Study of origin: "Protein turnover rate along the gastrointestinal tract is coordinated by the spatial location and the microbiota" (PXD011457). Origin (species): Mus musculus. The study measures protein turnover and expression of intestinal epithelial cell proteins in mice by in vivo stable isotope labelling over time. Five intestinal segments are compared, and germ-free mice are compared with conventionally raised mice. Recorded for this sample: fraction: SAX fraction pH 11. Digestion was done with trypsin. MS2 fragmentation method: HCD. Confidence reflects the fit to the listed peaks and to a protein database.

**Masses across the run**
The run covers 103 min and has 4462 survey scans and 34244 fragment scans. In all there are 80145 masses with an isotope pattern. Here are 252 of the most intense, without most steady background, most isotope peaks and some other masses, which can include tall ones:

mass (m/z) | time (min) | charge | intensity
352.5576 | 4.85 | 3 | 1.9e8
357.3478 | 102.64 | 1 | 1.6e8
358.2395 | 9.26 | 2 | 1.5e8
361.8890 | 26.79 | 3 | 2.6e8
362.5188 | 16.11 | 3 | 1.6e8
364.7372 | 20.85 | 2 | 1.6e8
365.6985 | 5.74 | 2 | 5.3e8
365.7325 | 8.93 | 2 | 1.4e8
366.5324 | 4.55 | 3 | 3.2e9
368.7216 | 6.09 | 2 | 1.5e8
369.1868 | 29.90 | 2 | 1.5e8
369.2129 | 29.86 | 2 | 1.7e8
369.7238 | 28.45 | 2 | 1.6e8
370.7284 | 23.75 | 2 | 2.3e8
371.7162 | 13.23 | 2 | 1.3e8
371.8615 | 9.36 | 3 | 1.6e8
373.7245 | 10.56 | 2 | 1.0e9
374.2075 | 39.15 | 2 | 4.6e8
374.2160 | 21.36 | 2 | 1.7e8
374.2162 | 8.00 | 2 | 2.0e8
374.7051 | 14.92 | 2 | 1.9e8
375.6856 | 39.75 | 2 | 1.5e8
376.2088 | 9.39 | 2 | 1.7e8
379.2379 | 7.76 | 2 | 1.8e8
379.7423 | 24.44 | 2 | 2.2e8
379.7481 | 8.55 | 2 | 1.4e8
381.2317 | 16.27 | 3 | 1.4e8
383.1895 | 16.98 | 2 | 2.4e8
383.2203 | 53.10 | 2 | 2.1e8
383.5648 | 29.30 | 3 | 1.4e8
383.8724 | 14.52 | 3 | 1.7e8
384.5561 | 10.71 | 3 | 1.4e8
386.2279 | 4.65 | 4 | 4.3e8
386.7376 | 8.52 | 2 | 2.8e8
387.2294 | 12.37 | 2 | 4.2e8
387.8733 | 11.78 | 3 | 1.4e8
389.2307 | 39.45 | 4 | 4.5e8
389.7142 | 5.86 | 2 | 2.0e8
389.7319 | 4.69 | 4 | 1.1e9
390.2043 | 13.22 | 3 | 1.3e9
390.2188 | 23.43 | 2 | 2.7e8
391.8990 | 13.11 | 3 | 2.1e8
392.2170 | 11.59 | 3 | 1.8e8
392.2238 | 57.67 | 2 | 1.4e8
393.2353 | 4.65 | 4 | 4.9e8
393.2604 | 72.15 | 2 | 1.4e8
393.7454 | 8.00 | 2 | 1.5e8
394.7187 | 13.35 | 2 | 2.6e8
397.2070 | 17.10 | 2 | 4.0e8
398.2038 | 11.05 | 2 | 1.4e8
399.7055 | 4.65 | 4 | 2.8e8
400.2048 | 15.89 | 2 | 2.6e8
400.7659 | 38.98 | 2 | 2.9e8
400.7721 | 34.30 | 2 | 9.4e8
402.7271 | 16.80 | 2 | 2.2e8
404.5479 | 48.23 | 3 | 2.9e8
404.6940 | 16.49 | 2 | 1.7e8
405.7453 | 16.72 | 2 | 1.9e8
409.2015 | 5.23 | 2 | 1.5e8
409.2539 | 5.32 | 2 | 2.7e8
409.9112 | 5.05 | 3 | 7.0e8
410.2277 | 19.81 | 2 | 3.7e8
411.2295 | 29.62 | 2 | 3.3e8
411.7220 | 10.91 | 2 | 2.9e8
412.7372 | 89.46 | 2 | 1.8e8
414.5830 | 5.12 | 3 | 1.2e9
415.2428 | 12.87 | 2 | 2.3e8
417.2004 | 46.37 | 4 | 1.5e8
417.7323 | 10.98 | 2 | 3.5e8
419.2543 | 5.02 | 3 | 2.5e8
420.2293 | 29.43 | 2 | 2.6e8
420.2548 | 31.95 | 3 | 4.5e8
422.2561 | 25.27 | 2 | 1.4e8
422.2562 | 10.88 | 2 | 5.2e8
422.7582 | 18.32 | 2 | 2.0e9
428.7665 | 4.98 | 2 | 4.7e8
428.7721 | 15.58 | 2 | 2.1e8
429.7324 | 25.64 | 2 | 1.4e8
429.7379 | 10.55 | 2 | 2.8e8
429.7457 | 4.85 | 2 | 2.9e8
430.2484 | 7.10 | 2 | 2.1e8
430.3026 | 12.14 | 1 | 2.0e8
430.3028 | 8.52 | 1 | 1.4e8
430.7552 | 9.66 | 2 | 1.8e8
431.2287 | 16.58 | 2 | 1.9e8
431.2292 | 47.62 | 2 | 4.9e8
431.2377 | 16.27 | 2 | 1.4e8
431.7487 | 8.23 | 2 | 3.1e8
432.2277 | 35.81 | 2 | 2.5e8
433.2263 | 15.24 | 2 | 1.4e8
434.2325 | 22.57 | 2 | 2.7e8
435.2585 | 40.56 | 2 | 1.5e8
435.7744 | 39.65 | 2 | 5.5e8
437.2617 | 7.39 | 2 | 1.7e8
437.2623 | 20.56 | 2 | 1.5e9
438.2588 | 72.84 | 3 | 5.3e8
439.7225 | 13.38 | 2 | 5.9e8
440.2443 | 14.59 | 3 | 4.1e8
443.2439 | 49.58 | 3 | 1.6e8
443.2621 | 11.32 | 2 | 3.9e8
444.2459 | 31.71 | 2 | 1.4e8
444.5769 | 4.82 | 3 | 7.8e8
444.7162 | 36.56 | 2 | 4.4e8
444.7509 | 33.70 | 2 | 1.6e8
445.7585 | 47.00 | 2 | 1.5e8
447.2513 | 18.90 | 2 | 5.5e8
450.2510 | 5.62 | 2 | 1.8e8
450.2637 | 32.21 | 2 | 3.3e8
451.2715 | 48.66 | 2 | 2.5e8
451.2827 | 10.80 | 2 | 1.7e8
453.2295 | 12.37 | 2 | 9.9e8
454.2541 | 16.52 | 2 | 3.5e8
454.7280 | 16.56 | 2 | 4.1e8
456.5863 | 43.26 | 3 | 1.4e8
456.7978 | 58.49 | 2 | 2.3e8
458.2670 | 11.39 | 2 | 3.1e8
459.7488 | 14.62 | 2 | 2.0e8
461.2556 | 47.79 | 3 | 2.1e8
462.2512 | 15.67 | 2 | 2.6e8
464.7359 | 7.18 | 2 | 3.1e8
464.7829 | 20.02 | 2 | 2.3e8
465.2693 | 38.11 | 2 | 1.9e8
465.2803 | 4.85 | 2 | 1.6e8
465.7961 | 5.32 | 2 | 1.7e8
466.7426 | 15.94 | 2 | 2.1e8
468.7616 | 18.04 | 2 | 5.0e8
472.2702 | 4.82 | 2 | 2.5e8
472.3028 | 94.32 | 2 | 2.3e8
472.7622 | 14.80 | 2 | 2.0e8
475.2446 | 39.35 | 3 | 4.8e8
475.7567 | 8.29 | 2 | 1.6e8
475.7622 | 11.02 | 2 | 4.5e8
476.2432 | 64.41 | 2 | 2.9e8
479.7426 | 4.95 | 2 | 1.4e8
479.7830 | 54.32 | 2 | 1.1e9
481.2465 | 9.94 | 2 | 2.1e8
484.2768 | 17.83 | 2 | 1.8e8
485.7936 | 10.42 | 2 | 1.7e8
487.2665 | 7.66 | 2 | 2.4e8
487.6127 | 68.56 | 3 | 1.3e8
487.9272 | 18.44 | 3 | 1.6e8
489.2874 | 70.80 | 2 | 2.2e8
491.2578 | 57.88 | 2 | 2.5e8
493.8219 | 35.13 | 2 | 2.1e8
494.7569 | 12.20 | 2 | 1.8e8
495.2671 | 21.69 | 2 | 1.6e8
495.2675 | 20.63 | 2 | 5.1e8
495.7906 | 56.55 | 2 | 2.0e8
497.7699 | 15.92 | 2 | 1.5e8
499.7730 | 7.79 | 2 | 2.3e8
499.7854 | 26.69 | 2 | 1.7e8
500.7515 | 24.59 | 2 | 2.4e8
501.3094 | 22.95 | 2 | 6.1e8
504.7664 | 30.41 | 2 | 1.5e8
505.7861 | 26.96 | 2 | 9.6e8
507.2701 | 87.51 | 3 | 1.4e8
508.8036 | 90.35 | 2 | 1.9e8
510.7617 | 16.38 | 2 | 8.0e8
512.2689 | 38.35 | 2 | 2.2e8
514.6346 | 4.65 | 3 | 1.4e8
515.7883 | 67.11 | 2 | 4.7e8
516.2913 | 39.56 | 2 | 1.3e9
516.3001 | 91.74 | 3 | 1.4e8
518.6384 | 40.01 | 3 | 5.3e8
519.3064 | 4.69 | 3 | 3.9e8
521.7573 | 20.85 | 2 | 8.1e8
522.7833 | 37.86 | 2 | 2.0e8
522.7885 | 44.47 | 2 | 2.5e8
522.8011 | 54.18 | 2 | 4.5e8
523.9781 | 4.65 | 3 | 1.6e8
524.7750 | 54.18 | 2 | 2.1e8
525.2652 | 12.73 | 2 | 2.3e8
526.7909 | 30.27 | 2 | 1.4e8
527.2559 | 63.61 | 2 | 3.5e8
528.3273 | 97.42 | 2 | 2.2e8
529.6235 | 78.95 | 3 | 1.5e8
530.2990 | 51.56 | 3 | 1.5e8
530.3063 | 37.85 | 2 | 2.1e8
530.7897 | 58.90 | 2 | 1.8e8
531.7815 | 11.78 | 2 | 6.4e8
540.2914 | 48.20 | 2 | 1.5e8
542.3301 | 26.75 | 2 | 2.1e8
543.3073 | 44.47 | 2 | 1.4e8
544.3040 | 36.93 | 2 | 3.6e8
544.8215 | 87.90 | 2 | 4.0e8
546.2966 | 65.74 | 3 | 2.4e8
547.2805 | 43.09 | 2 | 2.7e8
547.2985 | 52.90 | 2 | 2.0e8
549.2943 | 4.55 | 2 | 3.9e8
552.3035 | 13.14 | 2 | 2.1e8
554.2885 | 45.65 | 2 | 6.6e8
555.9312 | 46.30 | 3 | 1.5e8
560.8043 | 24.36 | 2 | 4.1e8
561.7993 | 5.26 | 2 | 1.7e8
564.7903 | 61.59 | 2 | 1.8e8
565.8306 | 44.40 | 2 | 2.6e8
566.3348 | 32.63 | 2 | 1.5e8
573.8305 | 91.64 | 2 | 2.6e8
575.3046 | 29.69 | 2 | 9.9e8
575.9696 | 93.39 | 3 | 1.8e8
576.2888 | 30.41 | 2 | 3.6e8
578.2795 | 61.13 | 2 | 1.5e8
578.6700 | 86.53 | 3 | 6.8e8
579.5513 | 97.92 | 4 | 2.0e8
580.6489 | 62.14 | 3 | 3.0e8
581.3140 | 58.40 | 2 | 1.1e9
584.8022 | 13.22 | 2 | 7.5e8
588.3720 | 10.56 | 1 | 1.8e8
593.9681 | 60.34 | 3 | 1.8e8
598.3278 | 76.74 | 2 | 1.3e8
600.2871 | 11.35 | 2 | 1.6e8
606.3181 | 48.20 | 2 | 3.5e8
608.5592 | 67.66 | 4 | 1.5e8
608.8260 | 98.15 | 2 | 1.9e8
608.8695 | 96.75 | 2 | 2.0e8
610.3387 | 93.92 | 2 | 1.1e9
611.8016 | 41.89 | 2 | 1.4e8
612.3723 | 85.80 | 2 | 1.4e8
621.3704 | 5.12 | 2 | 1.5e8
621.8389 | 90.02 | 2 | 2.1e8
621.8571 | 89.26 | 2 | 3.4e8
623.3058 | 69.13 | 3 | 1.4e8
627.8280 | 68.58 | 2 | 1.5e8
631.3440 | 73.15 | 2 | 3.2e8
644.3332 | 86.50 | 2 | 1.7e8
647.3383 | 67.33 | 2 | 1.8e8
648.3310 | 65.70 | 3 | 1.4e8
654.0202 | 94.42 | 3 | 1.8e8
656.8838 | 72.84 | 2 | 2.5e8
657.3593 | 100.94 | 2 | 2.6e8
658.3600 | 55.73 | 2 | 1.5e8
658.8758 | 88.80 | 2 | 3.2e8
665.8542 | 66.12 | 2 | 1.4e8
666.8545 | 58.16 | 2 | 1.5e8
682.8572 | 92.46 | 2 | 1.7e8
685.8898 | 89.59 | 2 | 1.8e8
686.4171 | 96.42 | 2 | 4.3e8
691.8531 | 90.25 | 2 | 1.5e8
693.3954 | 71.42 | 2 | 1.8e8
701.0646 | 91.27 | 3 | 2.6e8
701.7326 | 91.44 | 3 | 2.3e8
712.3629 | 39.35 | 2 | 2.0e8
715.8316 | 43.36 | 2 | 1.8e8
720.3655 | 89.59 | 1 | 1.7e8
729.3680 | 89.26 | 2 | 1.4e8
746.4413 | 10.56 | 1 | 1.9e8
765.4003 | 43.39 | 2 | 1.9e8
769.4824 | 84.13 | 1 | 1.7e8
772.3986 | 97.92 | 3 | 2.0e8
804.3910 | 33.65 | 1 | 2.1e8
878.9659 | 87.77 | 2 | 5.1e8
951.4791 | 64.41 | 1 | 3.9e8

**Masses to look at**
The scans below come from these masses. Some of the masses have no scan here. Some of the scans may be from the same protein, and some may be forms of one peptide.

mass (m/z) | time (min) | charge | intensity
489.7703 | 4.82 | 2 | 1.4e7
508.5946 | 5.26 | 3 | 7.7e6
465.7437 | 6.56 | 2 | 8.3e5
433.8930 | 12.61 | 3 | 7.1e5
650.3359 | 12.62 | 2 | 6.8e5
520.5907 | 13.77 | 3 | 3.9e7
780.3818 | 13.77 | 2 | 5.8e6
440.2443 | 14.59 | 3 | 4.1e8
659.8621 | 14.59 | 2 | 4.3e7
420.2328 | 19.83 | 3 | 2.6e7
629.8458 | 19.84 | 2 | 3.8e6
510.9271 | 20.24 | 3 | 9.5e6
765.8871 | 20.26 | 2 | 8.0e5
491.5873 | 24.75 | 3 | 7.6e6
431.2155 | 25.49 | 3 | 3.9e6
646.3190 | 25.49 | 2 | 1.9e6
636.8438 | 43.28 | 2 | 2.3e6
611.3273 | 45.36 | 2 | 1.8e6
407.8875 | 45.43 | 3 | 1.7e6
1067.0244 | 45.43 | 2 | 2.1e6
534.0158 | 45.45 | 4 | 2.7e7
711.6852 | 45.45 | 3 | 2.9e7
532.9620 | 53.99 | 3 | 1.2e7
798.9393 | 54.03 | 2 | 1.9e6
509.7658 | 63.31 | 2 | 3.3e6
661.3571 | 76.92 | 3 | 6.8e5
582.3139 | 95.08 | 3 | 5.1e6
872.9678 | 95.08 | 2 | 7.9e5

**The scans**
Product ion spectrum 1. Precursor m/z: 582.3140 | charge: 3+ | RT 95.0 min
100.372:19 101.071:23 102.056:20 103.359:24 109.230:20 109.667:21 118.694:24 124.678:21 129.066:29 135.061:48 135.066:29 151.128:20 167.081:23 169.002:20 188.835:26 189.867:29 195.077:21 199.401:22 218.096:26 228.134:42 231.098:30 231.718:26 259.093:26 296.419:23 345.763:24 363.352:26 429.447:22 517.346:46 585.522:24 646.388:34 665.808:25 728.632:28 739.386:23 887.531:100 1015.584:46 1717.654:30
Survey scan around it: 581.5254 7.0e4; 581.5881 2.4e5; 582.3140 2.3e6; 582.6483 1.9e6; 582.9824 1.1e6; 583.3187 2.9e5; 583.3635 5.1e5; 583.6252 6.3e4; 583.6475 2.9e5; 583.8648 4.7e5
Proposed sequence: EELNMIQGALELRTK
P(correct): 90%
Peak labels:
101.071 → imm. Q
102.056 → a1
231.098 → a2
259.093 → b2
517.346 → y4
646.388 → y5
887.531 → y8
1015.584 → y9

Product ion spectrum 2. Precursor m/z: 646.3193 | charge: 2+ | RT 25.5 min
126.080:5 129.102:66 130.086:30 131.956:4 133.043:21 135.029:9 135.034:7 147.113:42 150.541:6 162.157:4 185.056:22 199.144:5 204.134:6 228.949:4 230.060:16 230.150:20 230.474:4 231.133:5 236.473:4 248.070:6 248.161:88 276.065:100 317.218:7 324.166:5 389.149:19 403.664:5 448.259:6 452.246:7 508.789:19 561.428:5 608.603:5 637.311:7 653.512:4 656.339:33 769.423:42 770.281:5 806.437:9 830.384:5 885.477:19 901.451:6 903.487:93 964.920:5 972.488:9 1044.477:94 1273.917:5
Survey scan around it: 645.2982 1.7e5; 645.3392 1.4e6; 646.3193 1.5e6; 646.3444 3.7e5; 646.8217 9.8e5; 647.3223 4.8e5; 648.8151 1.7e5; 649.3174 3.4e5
Proposed sequence: C[+57.0215]DLPSRTVDTK
P(correct): 99%
Peak labels:
129.102 → y1-18
130.086 → y1-17
133.043 → a1
147.113 → y1
230.150 → y2-18
231.133 → y2-17
248.070 → a2
248.161 → y2
276.065 → b2
389.149 → b3
452.246 → y8^2
508.789 → y9^2
637.311 → prec-18^2
656.339 → int PSRTVD
806.437 → y7
830.384 → b7
885.477 → y8-18
903.487 → y8
1044.477 → b9

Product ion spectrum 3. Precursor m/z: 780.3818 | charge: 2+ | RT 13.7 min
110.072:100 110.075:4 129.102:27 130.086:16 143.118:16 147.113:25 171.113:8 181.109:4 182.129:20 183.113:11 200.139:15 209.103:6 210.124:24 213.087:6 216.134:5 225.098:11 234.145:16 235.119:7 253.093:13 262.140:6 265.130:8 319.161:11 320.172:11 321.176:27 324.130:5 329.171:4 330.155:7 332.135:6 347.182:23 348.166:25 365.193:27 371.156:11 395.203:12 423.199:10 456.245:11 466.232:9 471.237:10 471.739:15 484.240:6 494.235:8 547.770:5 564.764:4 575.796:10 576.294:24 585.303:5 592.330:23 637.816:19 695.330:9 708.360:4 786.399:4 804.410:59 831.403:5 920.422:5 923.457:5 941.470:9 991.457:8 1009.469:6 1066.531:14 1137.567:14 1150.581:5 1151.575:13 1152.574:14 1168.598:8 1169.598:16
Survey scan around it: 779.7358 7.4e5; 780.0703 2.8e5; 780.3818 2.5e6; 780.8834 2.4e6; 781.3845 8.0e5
Proposed sequence: AVDHATNRTQFGDK
P(correct): 99%
Peak labels:
110.072 → imm. H
129.102 → y1-18
130.086 → y1-17
143.118 → a2
147.113 → y1
171.113 → b2
262.140 → y2
319.161 → y3
324.130 → int DHA
395.203 → a4
423.199 → b4
466.232 → y4
494.235 → b5
547.770 → b10^2
637.816 → y11^2
695.330 → y6
1066.531 → y9
1137.567 → y10

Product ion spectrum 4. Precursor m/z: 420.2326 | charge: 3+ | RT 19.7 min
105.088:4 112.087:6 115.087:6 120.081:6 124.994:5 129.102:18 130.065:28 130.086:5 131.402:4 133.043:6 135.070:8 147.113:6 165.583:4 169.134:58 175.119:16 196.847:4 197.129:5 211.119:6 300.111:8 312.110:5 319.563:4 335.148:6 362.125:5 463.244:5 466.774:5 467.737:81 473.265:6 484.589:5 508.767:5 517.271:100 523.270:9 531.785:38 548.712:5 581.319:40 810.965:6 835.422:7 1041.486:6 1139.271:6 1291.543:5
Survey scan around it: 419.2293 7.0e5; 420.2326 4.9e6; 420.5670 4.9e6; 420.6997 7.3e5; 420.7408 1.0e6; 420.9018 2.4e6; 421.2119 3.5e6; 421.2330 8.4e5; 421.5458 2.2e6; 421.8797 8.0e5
Proposed sequence: PVARSWVC[+57.0215]RK
P(correct): 99%
Peak labels:
112.087 → imm. R-17
129.102 → y1-18
130.086 → y1-17
133.043 → imm. C(cam)
147.113 → y1
169.134 → a2
197.129 → b2
463.244 → y3
523.270 → y8-17^2
531.785 → y8^2
581.319 → y9^2
835.422 → y6

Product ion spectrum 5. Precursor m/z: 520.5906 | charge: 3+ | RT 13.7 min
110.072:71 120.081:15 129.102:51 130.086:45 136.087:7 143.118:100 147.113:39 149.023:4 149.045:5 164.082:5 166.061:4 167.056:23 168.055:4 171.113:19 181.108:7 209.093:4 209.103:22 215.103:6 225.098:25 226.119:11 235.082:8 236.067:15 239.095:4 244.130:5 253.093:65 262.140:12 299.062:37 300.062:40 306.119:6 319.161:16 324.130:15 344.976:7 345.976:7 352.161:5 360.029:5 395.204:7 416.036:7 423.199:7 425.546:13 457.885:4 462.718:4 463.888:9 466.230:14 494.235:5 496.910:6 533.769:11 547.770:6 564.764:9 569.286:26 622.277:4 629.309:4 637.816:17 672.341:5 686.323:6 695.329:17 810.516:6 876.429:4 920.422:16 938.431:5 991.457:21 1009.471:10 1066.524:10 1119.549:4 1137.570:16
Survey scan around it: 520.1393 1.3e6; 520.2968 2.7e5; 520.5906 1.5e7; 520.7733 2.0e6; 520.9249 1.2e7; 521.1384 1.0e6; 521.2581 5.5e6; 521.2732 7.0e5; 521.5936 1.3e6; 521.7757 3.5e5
Same neutral mass as scan 3, at another charge and at about the same time. The peaks in common include scan 3's y1, y2, y3, y4, y6, y9, y10 and y11^2.
Proposed sequence: AVDHATNRTQFGDK
P(correct): 99%
Peak labels:
110.072 → imm. H
120.081 → imm. F
129.102 → y1-18
130.086 → y1-17
143.118 → a2
147.113 → y1
171.113 → b2
181.108 → int HA-28
209.103 → int HA
215.103 → int VD
225.098 → int DH-28
244.130 → y2-18
253.093 → int DH
262.140 → y2
319.161 → y3
324.130 → int DHA
352.161 → int VDH
395.204 → a4
423.199 → b4
425.546 → y11^3
463.888 → y12^3
466.230 → y4
494.235 → b5
496.910 → y13^3
533.769 → y9^2
547.770 → b10^2
569.286 → y10^2
637.816 → y11^2
686.323 → y12-18^2
695.329 → y6
1066.524 → y9
1119.549 → y10-18
1137.570 → y10

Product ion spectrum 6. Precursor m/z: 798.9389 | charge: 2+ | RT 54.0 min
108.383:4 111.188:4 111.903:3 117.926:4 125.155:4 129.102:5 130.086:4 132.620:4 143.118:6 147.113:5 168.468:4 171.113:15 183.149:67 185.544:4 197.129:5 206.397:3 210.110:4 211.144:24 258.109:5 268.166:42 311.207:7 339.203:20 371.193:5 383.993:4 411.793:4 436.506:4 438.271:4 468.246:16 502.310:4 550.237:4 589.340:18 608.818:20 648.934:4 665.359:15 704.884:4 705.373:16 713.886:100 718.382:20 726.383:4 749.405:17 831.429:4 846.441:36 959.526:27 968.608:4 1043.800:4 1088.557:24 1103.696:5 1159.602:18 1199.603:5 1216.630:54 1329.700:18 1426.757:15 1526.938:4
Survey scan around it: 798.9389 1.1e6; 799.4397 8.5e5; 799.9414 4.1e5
Proposed sequence: VAPLGAELQESARQK
P(correct): 99%
Peak labels:
129.102 → y1-18
130.086 → y1-17
143.118 → a2
147.113 → y1
171.113 → b2
183.149 → int PL-28
211.144 → int PL
258.109 → int QE
268.166 → b3
339.203 → int APLG
371.193 → int ELQ
438.271 → b5
468.246 → int PLGAE
502.310 → y4
589.340 → y5
608.818 → y11^2
665.359 → y12^2
704.884 → y13-18^2
705.373 → y13-17^2
713.886 → y13^2
718.382 → y6
749.405 → y14^2
846.441 → y7
959.526 → y8
1159.602 → y10
1199.603 → y11-17
1216.630 → y11
1329.700 → y12
1426.757 → y13

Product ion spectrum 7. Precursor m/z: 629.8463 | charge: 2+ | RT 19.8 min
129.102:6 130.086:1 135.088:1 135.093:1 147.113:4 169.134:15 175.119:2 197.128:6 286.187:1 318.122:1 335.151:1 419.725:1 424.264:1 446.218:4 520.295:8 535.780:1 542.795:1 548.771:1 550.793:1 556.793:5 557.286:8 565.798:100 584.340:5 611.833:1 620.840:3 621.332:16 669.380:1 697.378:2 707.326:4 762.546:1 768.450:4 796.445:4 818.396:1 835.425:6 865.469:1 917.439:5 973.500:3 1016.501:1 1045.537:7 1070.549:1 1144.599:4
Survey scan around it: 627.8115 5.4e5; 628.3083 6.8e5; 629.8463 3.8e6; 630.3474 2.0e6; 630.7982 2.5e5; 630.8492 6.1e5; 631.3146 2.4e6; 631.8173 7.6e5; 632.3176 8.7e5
The same neutral mass as scan 4, in a different charge state and at about the same time. Shared peaks include scan 4's b2, y1 and y6.
Proposed sequence: PVARSWVC[+57.0215]RK
P(correct): 99%
Peak labels:
129.102 → y1-18
130.086 → y1-17
147.113 → y1
169.134 → a2
197.128 → b2
286.187 → y2-17
424.264 → b4
446.218 → y3-17
556.793 → b9^2
620.840 → prec-18^2
621.332 → prec-17^2
669.380 → a6
697.378 → b6
768.450 → a7
796.445 → b7
818.396 → y6-17
835.425 → y6
1045.537 → y8-17
1144.599 → y9-17

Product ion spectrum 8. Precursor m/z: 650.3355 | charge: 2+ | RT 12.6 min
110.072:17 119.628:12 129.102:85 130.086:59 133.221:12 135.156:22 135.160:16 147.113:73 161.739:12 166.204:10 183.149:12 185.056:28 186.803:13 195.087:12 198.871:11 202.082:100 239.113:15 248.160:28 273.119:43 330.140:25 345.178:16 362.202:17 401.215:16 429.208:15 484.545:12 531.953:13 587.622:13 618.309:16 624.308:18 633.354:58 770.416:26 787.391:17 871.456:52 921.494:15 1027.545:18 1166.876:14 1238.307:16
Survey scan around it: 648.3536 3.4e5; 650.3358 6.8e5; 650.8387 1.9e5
Proposed sequence: SNAGVTHGTINTK
P(correct): 99%
Peak labels:
110.072 → imm. H
129.102 → y1-18
130.086 → y1-17
147.113 → y1
185.056 → b2-17
195.087 → int HG
202.082 → b2
239.113 → int TH
248.160 → y2
273.119 → b3
330.140 → b4
345.178 → y3-17
362.202 → y3
401.215 → a5
429.208 → b5
633.354 → y6
770.416 → y7
871.456 → y8
1027.545 → y10

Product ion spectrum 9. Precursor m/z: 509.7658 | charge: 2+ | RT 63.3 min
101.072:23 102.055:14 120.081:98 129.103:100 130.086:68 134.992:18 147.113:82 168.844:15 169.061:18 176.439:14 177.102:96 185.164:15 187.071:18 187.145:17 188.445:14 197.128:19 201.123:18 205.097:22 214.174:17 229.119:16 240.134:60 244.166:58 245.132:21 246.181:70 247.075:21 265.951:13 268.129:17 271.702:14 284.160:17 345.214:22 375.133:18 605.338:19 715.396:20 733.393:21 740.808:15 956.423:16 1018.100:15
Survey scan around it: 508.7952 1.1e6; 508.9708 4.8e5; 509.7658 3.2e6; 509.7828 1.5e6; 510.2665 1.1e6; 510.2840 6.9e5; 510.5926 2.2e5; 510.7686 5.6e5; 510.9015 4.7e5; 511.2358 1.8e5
Proposed sequence: EGVQDMLVK
P(correct): 99%
Peak labels:
101.072 → imm. Q
102.055 → a1
129.103 → y1-18
130.086 → y1-17
147.113 → y1
169.061 → b2-18
187.071 → b2
246.181 → y2
268.129 → b3-18
375.133 → int QDM
605.338 → y5
733.393 → y6

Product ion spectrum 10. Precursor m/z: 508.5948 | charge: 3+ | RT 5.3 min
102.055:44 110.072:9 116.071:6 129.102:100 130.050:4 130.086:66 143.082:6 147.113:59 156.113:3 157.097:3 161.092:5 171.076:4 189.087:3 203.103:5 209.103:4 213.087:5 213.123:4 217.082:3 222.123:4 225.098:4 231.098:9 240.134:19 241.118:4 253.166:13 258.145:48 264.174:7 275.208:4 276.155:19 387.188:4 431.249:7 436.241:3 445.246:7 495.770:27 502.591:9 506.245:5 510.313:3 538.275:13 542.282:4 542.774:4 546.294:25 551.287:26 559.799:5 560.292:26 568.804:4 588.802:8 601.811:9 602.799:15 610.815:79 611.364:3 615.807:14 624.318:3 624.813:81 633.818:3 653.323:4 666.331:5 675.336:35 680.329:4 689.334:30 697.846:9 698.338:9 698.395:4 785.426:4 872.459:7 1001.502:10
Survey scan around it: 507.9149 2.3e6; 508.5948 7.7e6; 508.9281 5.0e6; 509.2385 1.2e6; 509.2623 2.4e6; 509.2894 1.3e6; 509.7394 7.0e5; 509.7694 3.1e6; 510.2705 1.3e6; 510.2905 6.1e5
Proposed sequence: LRTRTSSSETEEK
P(correct): 99%
Peak labels:
102.055 → imm. E
129.102 → y1-18
130.086 → y1-17
147.113 → y1
161.092 → int TS-28
171.076 → int TS-18
189.087 → int TS
203.103 → y3^2
213.087 → int ET-18
217.082 → int SE
231.098 → int ET
253.166 → b2-17
258.145 → y2-18
264.174 → b4^2
276.155 → y2
387.188 → y3-18
436.241 → b8-18^2
445.246 → b8^2
502.591 → prec-18^3
506.245 → y4
510.313 → b4-17
551.287 → b10-18^2
560.292 → b10^2
611.364 → b5-17
615.807 → b11-18^2
624.813 → b11^2
680.329 → b12-18^2
689.334 → b12^2
698.395 → b6-17
785.426 → b7-17
872.459 → b8-17
1001.502 → b9-17

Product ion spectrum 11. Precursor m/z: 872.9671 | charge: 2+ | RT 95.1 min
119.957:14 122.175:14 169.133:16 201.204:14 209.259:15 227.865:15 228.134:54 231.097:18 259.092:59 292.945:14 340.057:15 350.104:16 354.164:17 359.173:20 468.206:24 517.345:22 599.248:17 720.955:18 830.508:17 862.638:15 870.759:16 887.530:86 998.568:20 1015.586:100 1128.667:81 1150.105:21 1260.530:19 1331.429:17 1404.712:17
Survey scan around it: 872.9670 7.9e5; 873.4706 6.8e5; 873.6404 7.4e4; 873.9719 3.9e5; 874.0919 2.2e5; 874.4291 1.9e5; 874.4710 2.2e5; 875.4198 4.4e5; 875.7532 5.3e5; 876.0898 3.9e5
Same neutral mass as scan 1, at another charge and at about the same time. Recurring here: that scan's b2, y4, y8 and y9.
Proposed sequence: EELNMIQGALELRTK
P(correct): 90%
Peak labels:
228.134 → int LN
231.097 → a2
259.092 → b2
354.164 → b3-18
359.173 → int LNM
468.206 → b4-18
517.345 → y4
599.248 → b5-18
830.508 → y7
887.530 → y8
998.568 → y9-17
1015.586 → y9
1128.667 → y10

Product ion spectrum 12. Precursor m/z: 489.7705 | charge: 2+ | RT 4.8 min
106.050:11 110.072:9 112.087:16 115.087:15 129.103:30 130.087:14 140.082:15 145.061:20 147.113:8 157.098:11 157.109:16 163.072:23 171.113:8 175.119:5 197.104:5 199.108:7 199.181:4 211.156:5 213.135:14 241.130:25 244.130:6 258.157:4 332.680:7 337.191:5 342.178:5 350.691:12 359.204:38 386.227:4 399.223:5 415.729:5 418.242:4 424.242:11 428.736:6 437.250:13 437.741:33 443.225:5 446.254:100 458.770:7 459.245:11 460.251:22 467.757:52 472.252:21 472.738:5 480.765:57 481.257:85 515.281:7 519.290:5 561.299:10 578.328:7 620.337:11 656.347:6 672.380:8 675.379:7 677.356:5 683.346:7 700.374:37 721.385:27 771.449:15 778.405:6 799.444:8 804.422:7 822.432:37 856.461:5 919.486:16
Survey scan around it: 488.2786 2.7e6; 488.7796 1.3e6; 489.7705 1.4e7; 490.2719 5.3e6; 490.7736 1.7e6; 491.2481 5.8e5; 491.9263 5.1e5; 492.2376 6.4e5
Proposed sequence: RTTTTRVGS
P(correct): 99%
Peak labels:
106.050 → y1
112.087 → imm. R-17
129.103 → int VG-28
145.061 → y2-18
157.098 → int VG
163.072 → y2
241.130 → b2-17
244.130 → y3-18
258.157 → b2
342.178 → b3-17
350.691 → b6-17^2
359.204 → b3
418.242 → y4
428.736 → b8-17^2
437.250 → b8^2
443.225 → b4-17
460.251 → b4
480.765 → prec-18^2
481.257 → prec-17^2
519.290 → y5
561.299 → b5
620.337 → y6
700.374 → b6-17
721.385 → y7
799.444 → b7-17
804.422 → y8-18
822.432 → y8
856.461 → b8-17

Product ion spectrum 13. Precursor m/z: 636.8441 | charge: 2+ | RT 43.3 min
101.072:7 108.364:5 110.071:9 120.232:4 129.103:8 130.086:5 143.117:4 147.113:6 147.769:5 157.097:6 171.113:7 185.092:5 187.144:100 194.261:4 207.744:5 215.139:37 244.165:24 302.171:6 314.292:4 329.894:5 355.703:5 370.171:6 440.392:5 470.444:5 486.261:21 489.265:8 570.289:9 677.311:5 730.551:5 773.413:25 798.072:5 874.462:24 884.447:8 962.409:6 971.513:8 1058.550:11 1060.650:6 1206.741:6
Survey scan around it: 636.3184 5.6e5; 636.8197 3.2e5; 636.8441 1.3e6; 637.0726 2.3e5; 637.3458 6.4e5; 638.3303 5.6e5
Proposed sequence: TLSPTGNISSAPK
P(correct): 99%
Peak labels:
129.103 → y1-18
130.086 → y1-17
147.113 → y1
157.097 → int SP-28
185.092 → int SP
187.144 → a2
215.139 → b2
244.165 → y2
302.171 → b3
370.171 → int PTGN
486.261 → y10^2
489.265 → y5
570.289 → int PTGNIS
773.413 → y8
874.462 → y9
971.513 → y10
1058.550 → y11

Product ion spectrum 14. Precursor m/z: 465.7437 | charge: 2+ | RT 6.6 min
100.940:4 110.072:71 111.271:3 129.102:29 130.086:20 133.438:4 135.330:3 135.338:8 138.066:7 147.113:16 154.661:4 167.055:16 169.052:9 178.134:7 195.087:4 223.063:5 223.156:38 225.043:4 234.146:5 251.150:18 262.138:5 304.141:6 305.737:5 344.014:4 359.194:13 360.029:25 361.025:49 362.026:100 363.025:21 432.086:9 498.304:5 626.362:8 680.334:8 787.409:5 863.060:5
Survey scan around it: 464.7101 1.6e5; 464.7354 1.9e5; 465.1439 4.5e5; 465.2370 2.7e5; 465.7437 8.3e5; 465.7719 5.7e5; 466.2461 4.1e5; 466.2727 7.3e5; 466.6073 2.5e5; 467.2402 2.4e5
Proposed sequence: HLPSHPDK
P(correct): 98%
Peak labels:
110.072 → imm. H
129.102 → y1-18
130.086 → y1-17
147.113 → y1
223.156 → a2
251.150 → b2
262.138 → y2
359.194 → y3
680.334 → y6

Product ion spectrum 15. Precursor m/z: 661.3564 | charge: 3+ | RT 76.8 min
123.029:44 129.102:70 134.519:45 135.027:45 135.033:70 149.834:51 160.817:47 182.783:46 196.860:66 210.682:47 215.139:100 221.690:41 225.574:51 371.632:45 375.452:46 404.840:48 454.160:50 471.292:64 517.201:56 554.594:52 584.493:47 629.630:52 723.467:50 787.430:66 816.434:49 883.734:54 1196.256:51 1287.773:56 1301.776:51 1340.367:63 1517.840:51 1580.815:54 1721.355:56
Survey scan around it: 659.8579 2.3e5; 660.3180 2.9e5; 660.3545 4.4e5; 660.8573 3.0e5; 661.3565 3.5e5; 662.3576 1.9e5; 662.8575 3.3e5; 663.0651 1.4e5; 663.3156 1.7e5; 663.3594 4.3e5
Proposed sequence: no peptide assigned

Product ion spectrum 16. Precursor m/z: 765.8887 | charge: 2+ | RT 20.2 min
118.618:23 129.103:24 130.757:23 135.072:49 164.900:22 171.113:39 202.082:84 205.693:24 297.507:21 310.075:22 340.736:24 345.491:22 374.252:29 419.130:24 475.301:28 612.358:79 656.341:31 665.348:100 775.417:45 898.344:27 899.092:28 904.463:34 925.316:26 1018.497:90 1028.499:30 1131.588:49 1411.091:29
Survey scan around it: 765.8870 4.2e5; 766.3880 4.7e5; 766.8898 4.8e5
Proposed sequence: SNPTLNEYHTRAK
P(correct): 99%
Peak labels:
129.103 → y1-18
202.082 → b2
374.252 → y3
475.301 → y4
612.358 → y5
656.341 → y11-18^2
665.348 → y11^2
775.417 → y6
904.463 → y7
1018.497 → y8
1131.588 → y9

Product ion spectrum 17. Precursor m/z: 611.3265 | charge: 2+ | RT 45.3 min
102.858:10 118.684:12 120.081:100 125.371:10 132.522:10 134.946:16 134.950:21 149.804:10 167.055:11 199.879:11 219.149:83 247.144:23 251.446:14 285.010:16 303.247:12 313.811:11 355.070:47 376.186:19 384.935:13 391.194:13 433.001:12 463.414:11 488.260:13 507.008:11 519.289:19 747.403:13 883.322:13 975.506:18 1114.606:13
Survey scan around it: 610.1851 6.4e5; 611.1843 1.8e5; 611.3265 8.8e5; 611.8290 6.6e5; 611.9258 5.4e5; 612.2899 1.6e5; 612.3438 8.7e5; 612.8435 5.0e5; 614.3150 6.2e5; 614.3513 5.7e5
Proposed sequence: FVEVLDERSK
P(correct): 90%
Peak labels:
120.081 → imm. F
219.149 → a2
247.144 → b2
376.186 → b3
488.260 → y8^2
519.289 → y4
747.403 → y6
975.506 → y8

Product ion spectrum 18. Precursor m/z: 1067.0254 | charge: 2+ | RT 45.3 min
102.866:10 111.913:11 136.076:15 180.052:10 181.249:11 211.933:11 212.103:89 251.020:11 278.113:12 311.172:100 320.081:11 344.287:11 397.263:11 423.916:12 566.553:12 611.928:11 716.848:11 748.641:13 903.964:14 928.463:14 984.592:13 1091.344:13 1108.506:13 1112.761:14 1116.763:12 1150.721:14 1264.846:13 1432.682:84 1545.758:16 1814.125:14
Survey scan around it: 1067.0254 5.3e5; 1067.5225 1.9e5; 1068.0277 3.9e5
Proposed sequence: YNPNVLPVQC[+57.0215]TGKRDEDK
P(correct): 60%
Not ruled out: another sequence or form, 40%
Peak labels:
136.076 → imm. Y
278.113 → b2
311.172 → int PNV
716.848 → y12^2
928.463 → y16^2
1108.506 → y9
1432.682 → y12
1545.758 → y13

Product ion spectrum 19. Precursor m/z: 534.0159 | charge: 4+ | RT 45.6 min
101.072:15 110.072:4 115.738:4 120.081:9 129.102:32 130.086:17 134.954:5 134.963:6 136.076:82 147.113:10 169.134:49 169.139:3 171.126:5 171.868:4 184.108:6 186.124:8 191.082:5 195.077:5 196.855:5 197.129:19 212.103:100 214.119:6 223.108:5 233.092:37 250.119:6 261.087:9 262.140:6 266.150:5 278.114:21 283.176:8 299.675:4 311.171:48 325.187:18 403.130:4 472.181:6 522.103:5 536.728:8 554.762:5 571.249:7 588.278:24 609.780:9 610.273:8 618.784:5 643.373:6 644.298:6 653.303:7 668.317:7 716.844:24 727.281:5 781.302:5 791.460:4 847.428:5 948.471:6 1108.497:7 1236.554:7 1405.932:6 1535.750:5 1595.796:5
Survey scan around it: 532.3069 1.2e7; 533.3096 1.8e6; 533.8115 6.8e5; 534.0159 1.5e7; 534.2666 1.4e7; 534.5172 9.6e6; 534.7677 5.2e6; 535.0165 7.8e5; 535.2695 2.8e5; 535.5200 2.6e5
Proposed sequence: YNPNVLPVQC[+57.0215]TGKRDEDK
P(correct): 99%
Peak labels:
101.072 → imm. Q
129.102 → y1-18
130.086 → y1-17
136.076 → imm. Y
147.113 → y1
250.119 → a2
261.087 → b2-17
262.140 → y2
278.114 → b2
311.171 → int PNV
325.187 → int PVQ
472.181 → b4-17
554.762 → y9^2
571.249 → b5-17
588.278 → b5
609.780 → y10-18^2
610.273 → y10-17^2
618.784 → y10^2
644.298 → y5-18
668.317 → y11^2
716.844 → y12^2
847.428 → y7
948.471 → y8
1108.497 → y9
1236.554 → y10

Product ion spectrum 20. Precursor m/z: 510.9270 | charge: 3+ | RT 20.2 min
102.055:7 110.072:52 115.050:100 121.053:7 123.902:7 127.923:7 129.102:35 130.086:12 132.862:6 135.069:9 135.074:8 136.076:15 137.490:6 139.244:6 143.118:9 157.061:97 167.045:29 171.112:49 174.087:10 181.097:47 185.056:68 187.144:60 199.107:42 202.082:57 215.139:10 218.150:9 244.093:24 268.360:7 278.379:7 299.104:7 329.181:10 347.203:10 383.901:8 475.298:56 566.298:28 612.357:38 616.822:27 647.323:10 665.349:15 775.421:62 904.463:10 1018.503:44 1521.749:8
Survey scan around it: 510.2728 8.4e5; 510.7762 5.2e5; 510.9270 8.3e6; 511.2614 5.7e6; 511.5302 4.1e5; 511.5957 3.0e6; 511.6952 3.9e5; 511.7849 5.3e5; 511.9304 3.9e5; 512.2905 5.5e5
Same neutral mass as scan 16, at another charge and at about the same time. Shared peaks include scan 16's b2, y4, y5, y6, y7, y8 and y11^2.
Proposed sequence: SNPTLNEYHTRAK
P(correct): 99%
Peak labels:
102.055 → imm. E
110.072 → imm. H
129.102 → y1-18
130.086 → y1-17
136.076 → imm. Y
171.112 → int PT-28
174.087 → a2
181.097 → int PT-18
185.056 → b2-17
187.144 → int TL-28
199.107 → int PT
202.082 → b2
215.139 → int TL
218.150 → y2
244.093 → int NE
329.181 → int TLN
475.298 → y4
566.298 → y9^2
612.357 → y5
616.822 → y10^2
665.349 → y11^2
775.421 → y6
904.463 → y7
1018.503 → y8

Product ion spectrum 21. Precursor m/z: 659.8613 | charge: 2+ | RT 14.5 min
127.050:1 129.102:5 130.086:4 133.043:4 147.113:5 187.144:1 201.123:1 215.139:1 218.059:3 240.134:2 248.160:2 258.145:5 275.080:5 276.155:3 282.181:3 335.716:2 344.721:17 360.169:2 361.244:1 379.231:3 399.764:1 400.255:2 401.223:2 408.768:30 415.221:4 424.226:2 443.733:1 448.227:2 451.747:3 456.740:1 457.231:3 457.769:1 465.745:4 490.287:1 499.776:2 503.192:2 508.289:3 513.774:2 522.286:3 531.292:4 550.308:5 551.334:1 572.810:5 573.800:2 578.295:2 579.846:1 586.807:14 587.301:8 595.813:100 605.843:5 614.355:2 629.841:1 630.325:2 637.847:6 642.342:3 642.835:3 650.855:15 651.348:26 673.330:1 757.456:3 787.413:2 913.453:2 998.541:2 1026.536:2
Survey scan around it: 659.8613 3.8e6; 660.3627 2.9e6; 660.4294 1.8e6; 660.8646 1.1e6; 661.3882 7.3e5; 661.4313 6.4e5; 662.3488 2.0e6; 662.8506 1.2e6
Proposed sequence: C[+57.0215]GGIDK[+42.0470]RTIEK
P(correct): 90%
Peak labels:
129.102 → y1-18
130.086 → y1-17
133.043 → a1
147.113 → y1
187.144 → int TI-28
215.139 → int TI
218.059 → b2
258.145 → y2-18
275.080 → b3
276.155 → y2
399.764 → y6-18^2
400.255 → y6-17^2
408.768 → y6^2
415.221 → b7^2
456.740 → b8-18^2
457.231 → b8-17^2
457.769 → y7-17^2
465.745 → b8^2
490.287 → y4
503.192 → b5
513.774 → b9-17^2
522.286 → b9^2
551.334 → y9^2
578.295 → b10-17^2
579.846 → y10^2
586.807 → b10^2
650.855 → prec-18^2
651.348 → prec-17^2
673.330 → b6
913.453 → b8-17
1026.536 → b9-17

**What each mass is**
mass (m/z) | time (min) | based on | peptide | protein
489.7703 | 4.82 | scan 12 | RTTTTRVGS | Tmed7
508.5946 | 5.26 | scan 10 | LRTRTSSSETEEK | Cd2ap
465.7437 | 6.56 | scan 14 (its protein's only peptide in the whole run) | HLPSHPDK | Slc27a4 (rests on one peptide)
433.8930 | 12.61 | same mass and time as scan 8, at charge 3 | SNAGVTHGTINTK | Nfkb1
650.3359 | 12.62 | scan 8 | SNAGVTHGTINTK | Nfkb1
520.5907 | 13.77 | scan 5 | AVDHATNRTQFGDK | Acadvl
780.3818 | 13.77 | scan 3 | AVDHATNRTQFGDK | Acadvl
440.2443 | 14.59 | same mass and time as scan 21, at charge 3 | C[+57.0215]GGIDK[+42.0470]RTIEK | Eef1a1 (or a close relative)
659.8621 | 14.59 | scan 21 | C[+57.0215]GGIDK[+42.0470]RTIEK | Eef1a1 (or a close relative)
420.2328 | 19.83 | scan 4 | PVARSWVC[+57.0215]RK | Rps9
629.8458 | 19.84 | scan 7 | PVARSWVC[+57.0215]RK | Rps9
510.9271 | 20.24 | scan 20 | SNPTLNEYHTRAK | Apoa1
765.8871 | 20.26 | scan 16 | SNPTLNEYHTRAK | Apoa1
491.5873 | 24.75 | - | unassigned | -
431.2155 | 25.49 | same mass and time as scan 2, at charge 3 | C[+57.0215]DLPSRTVDTK | Kras
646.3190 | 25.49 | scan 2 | C[+57.0215]DLPSRTVDTK | Kras
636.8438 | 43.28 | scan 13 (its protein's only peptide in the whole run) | TLSPTGNISSAPK | Sun1 (rests on one peptide)
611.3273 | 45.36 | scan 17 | FVEVLDERSK | Sgsm3
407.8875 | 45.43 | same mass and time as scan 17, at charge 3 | FVEVLDERSK | Sgsm3
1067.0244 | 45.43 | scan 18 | YNPNVLPVQC[+57.0215]TGKRDEDK (uncertain) | Atp1b1, if the peptide is right
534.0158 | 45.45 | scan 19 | YNPNVLPVQC[+57.0215]TGKRDEDK | Atp1b1
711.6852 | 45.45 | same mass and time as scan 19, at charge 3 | YNPNVLPVQC[+57.0215]TGKRDEDK | Atp1b1
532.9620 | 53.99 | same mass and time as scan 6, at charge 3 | VAPLGAELQESARQK | Apoa1
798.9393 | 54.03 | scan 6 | VAPLGAELQESARQK | Apoa1
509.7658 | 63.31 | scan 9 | EGVQDMLVK | Sgsm3
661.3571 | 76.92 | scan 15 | unassigned | -
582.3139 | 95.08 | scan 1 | EELNMIQGALELRTK | Cnnm4
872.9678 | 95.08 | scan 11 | EELNMIQGALELRTK | Cnnm4

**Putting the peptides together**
- Scans 6, 16 and 20: 2 peptides of Apolipoprotein A-I (Apoa1, Q00623). These scans cover residues 142-156 and 206-218 of its 264 residues.
- Scans 9 and 17: 2 peptides of Small G protein signaling modulator 3 (Sgsm3, Q8VCZ6). These scans cover residues 533-542 and 732-740 of its 750 residues.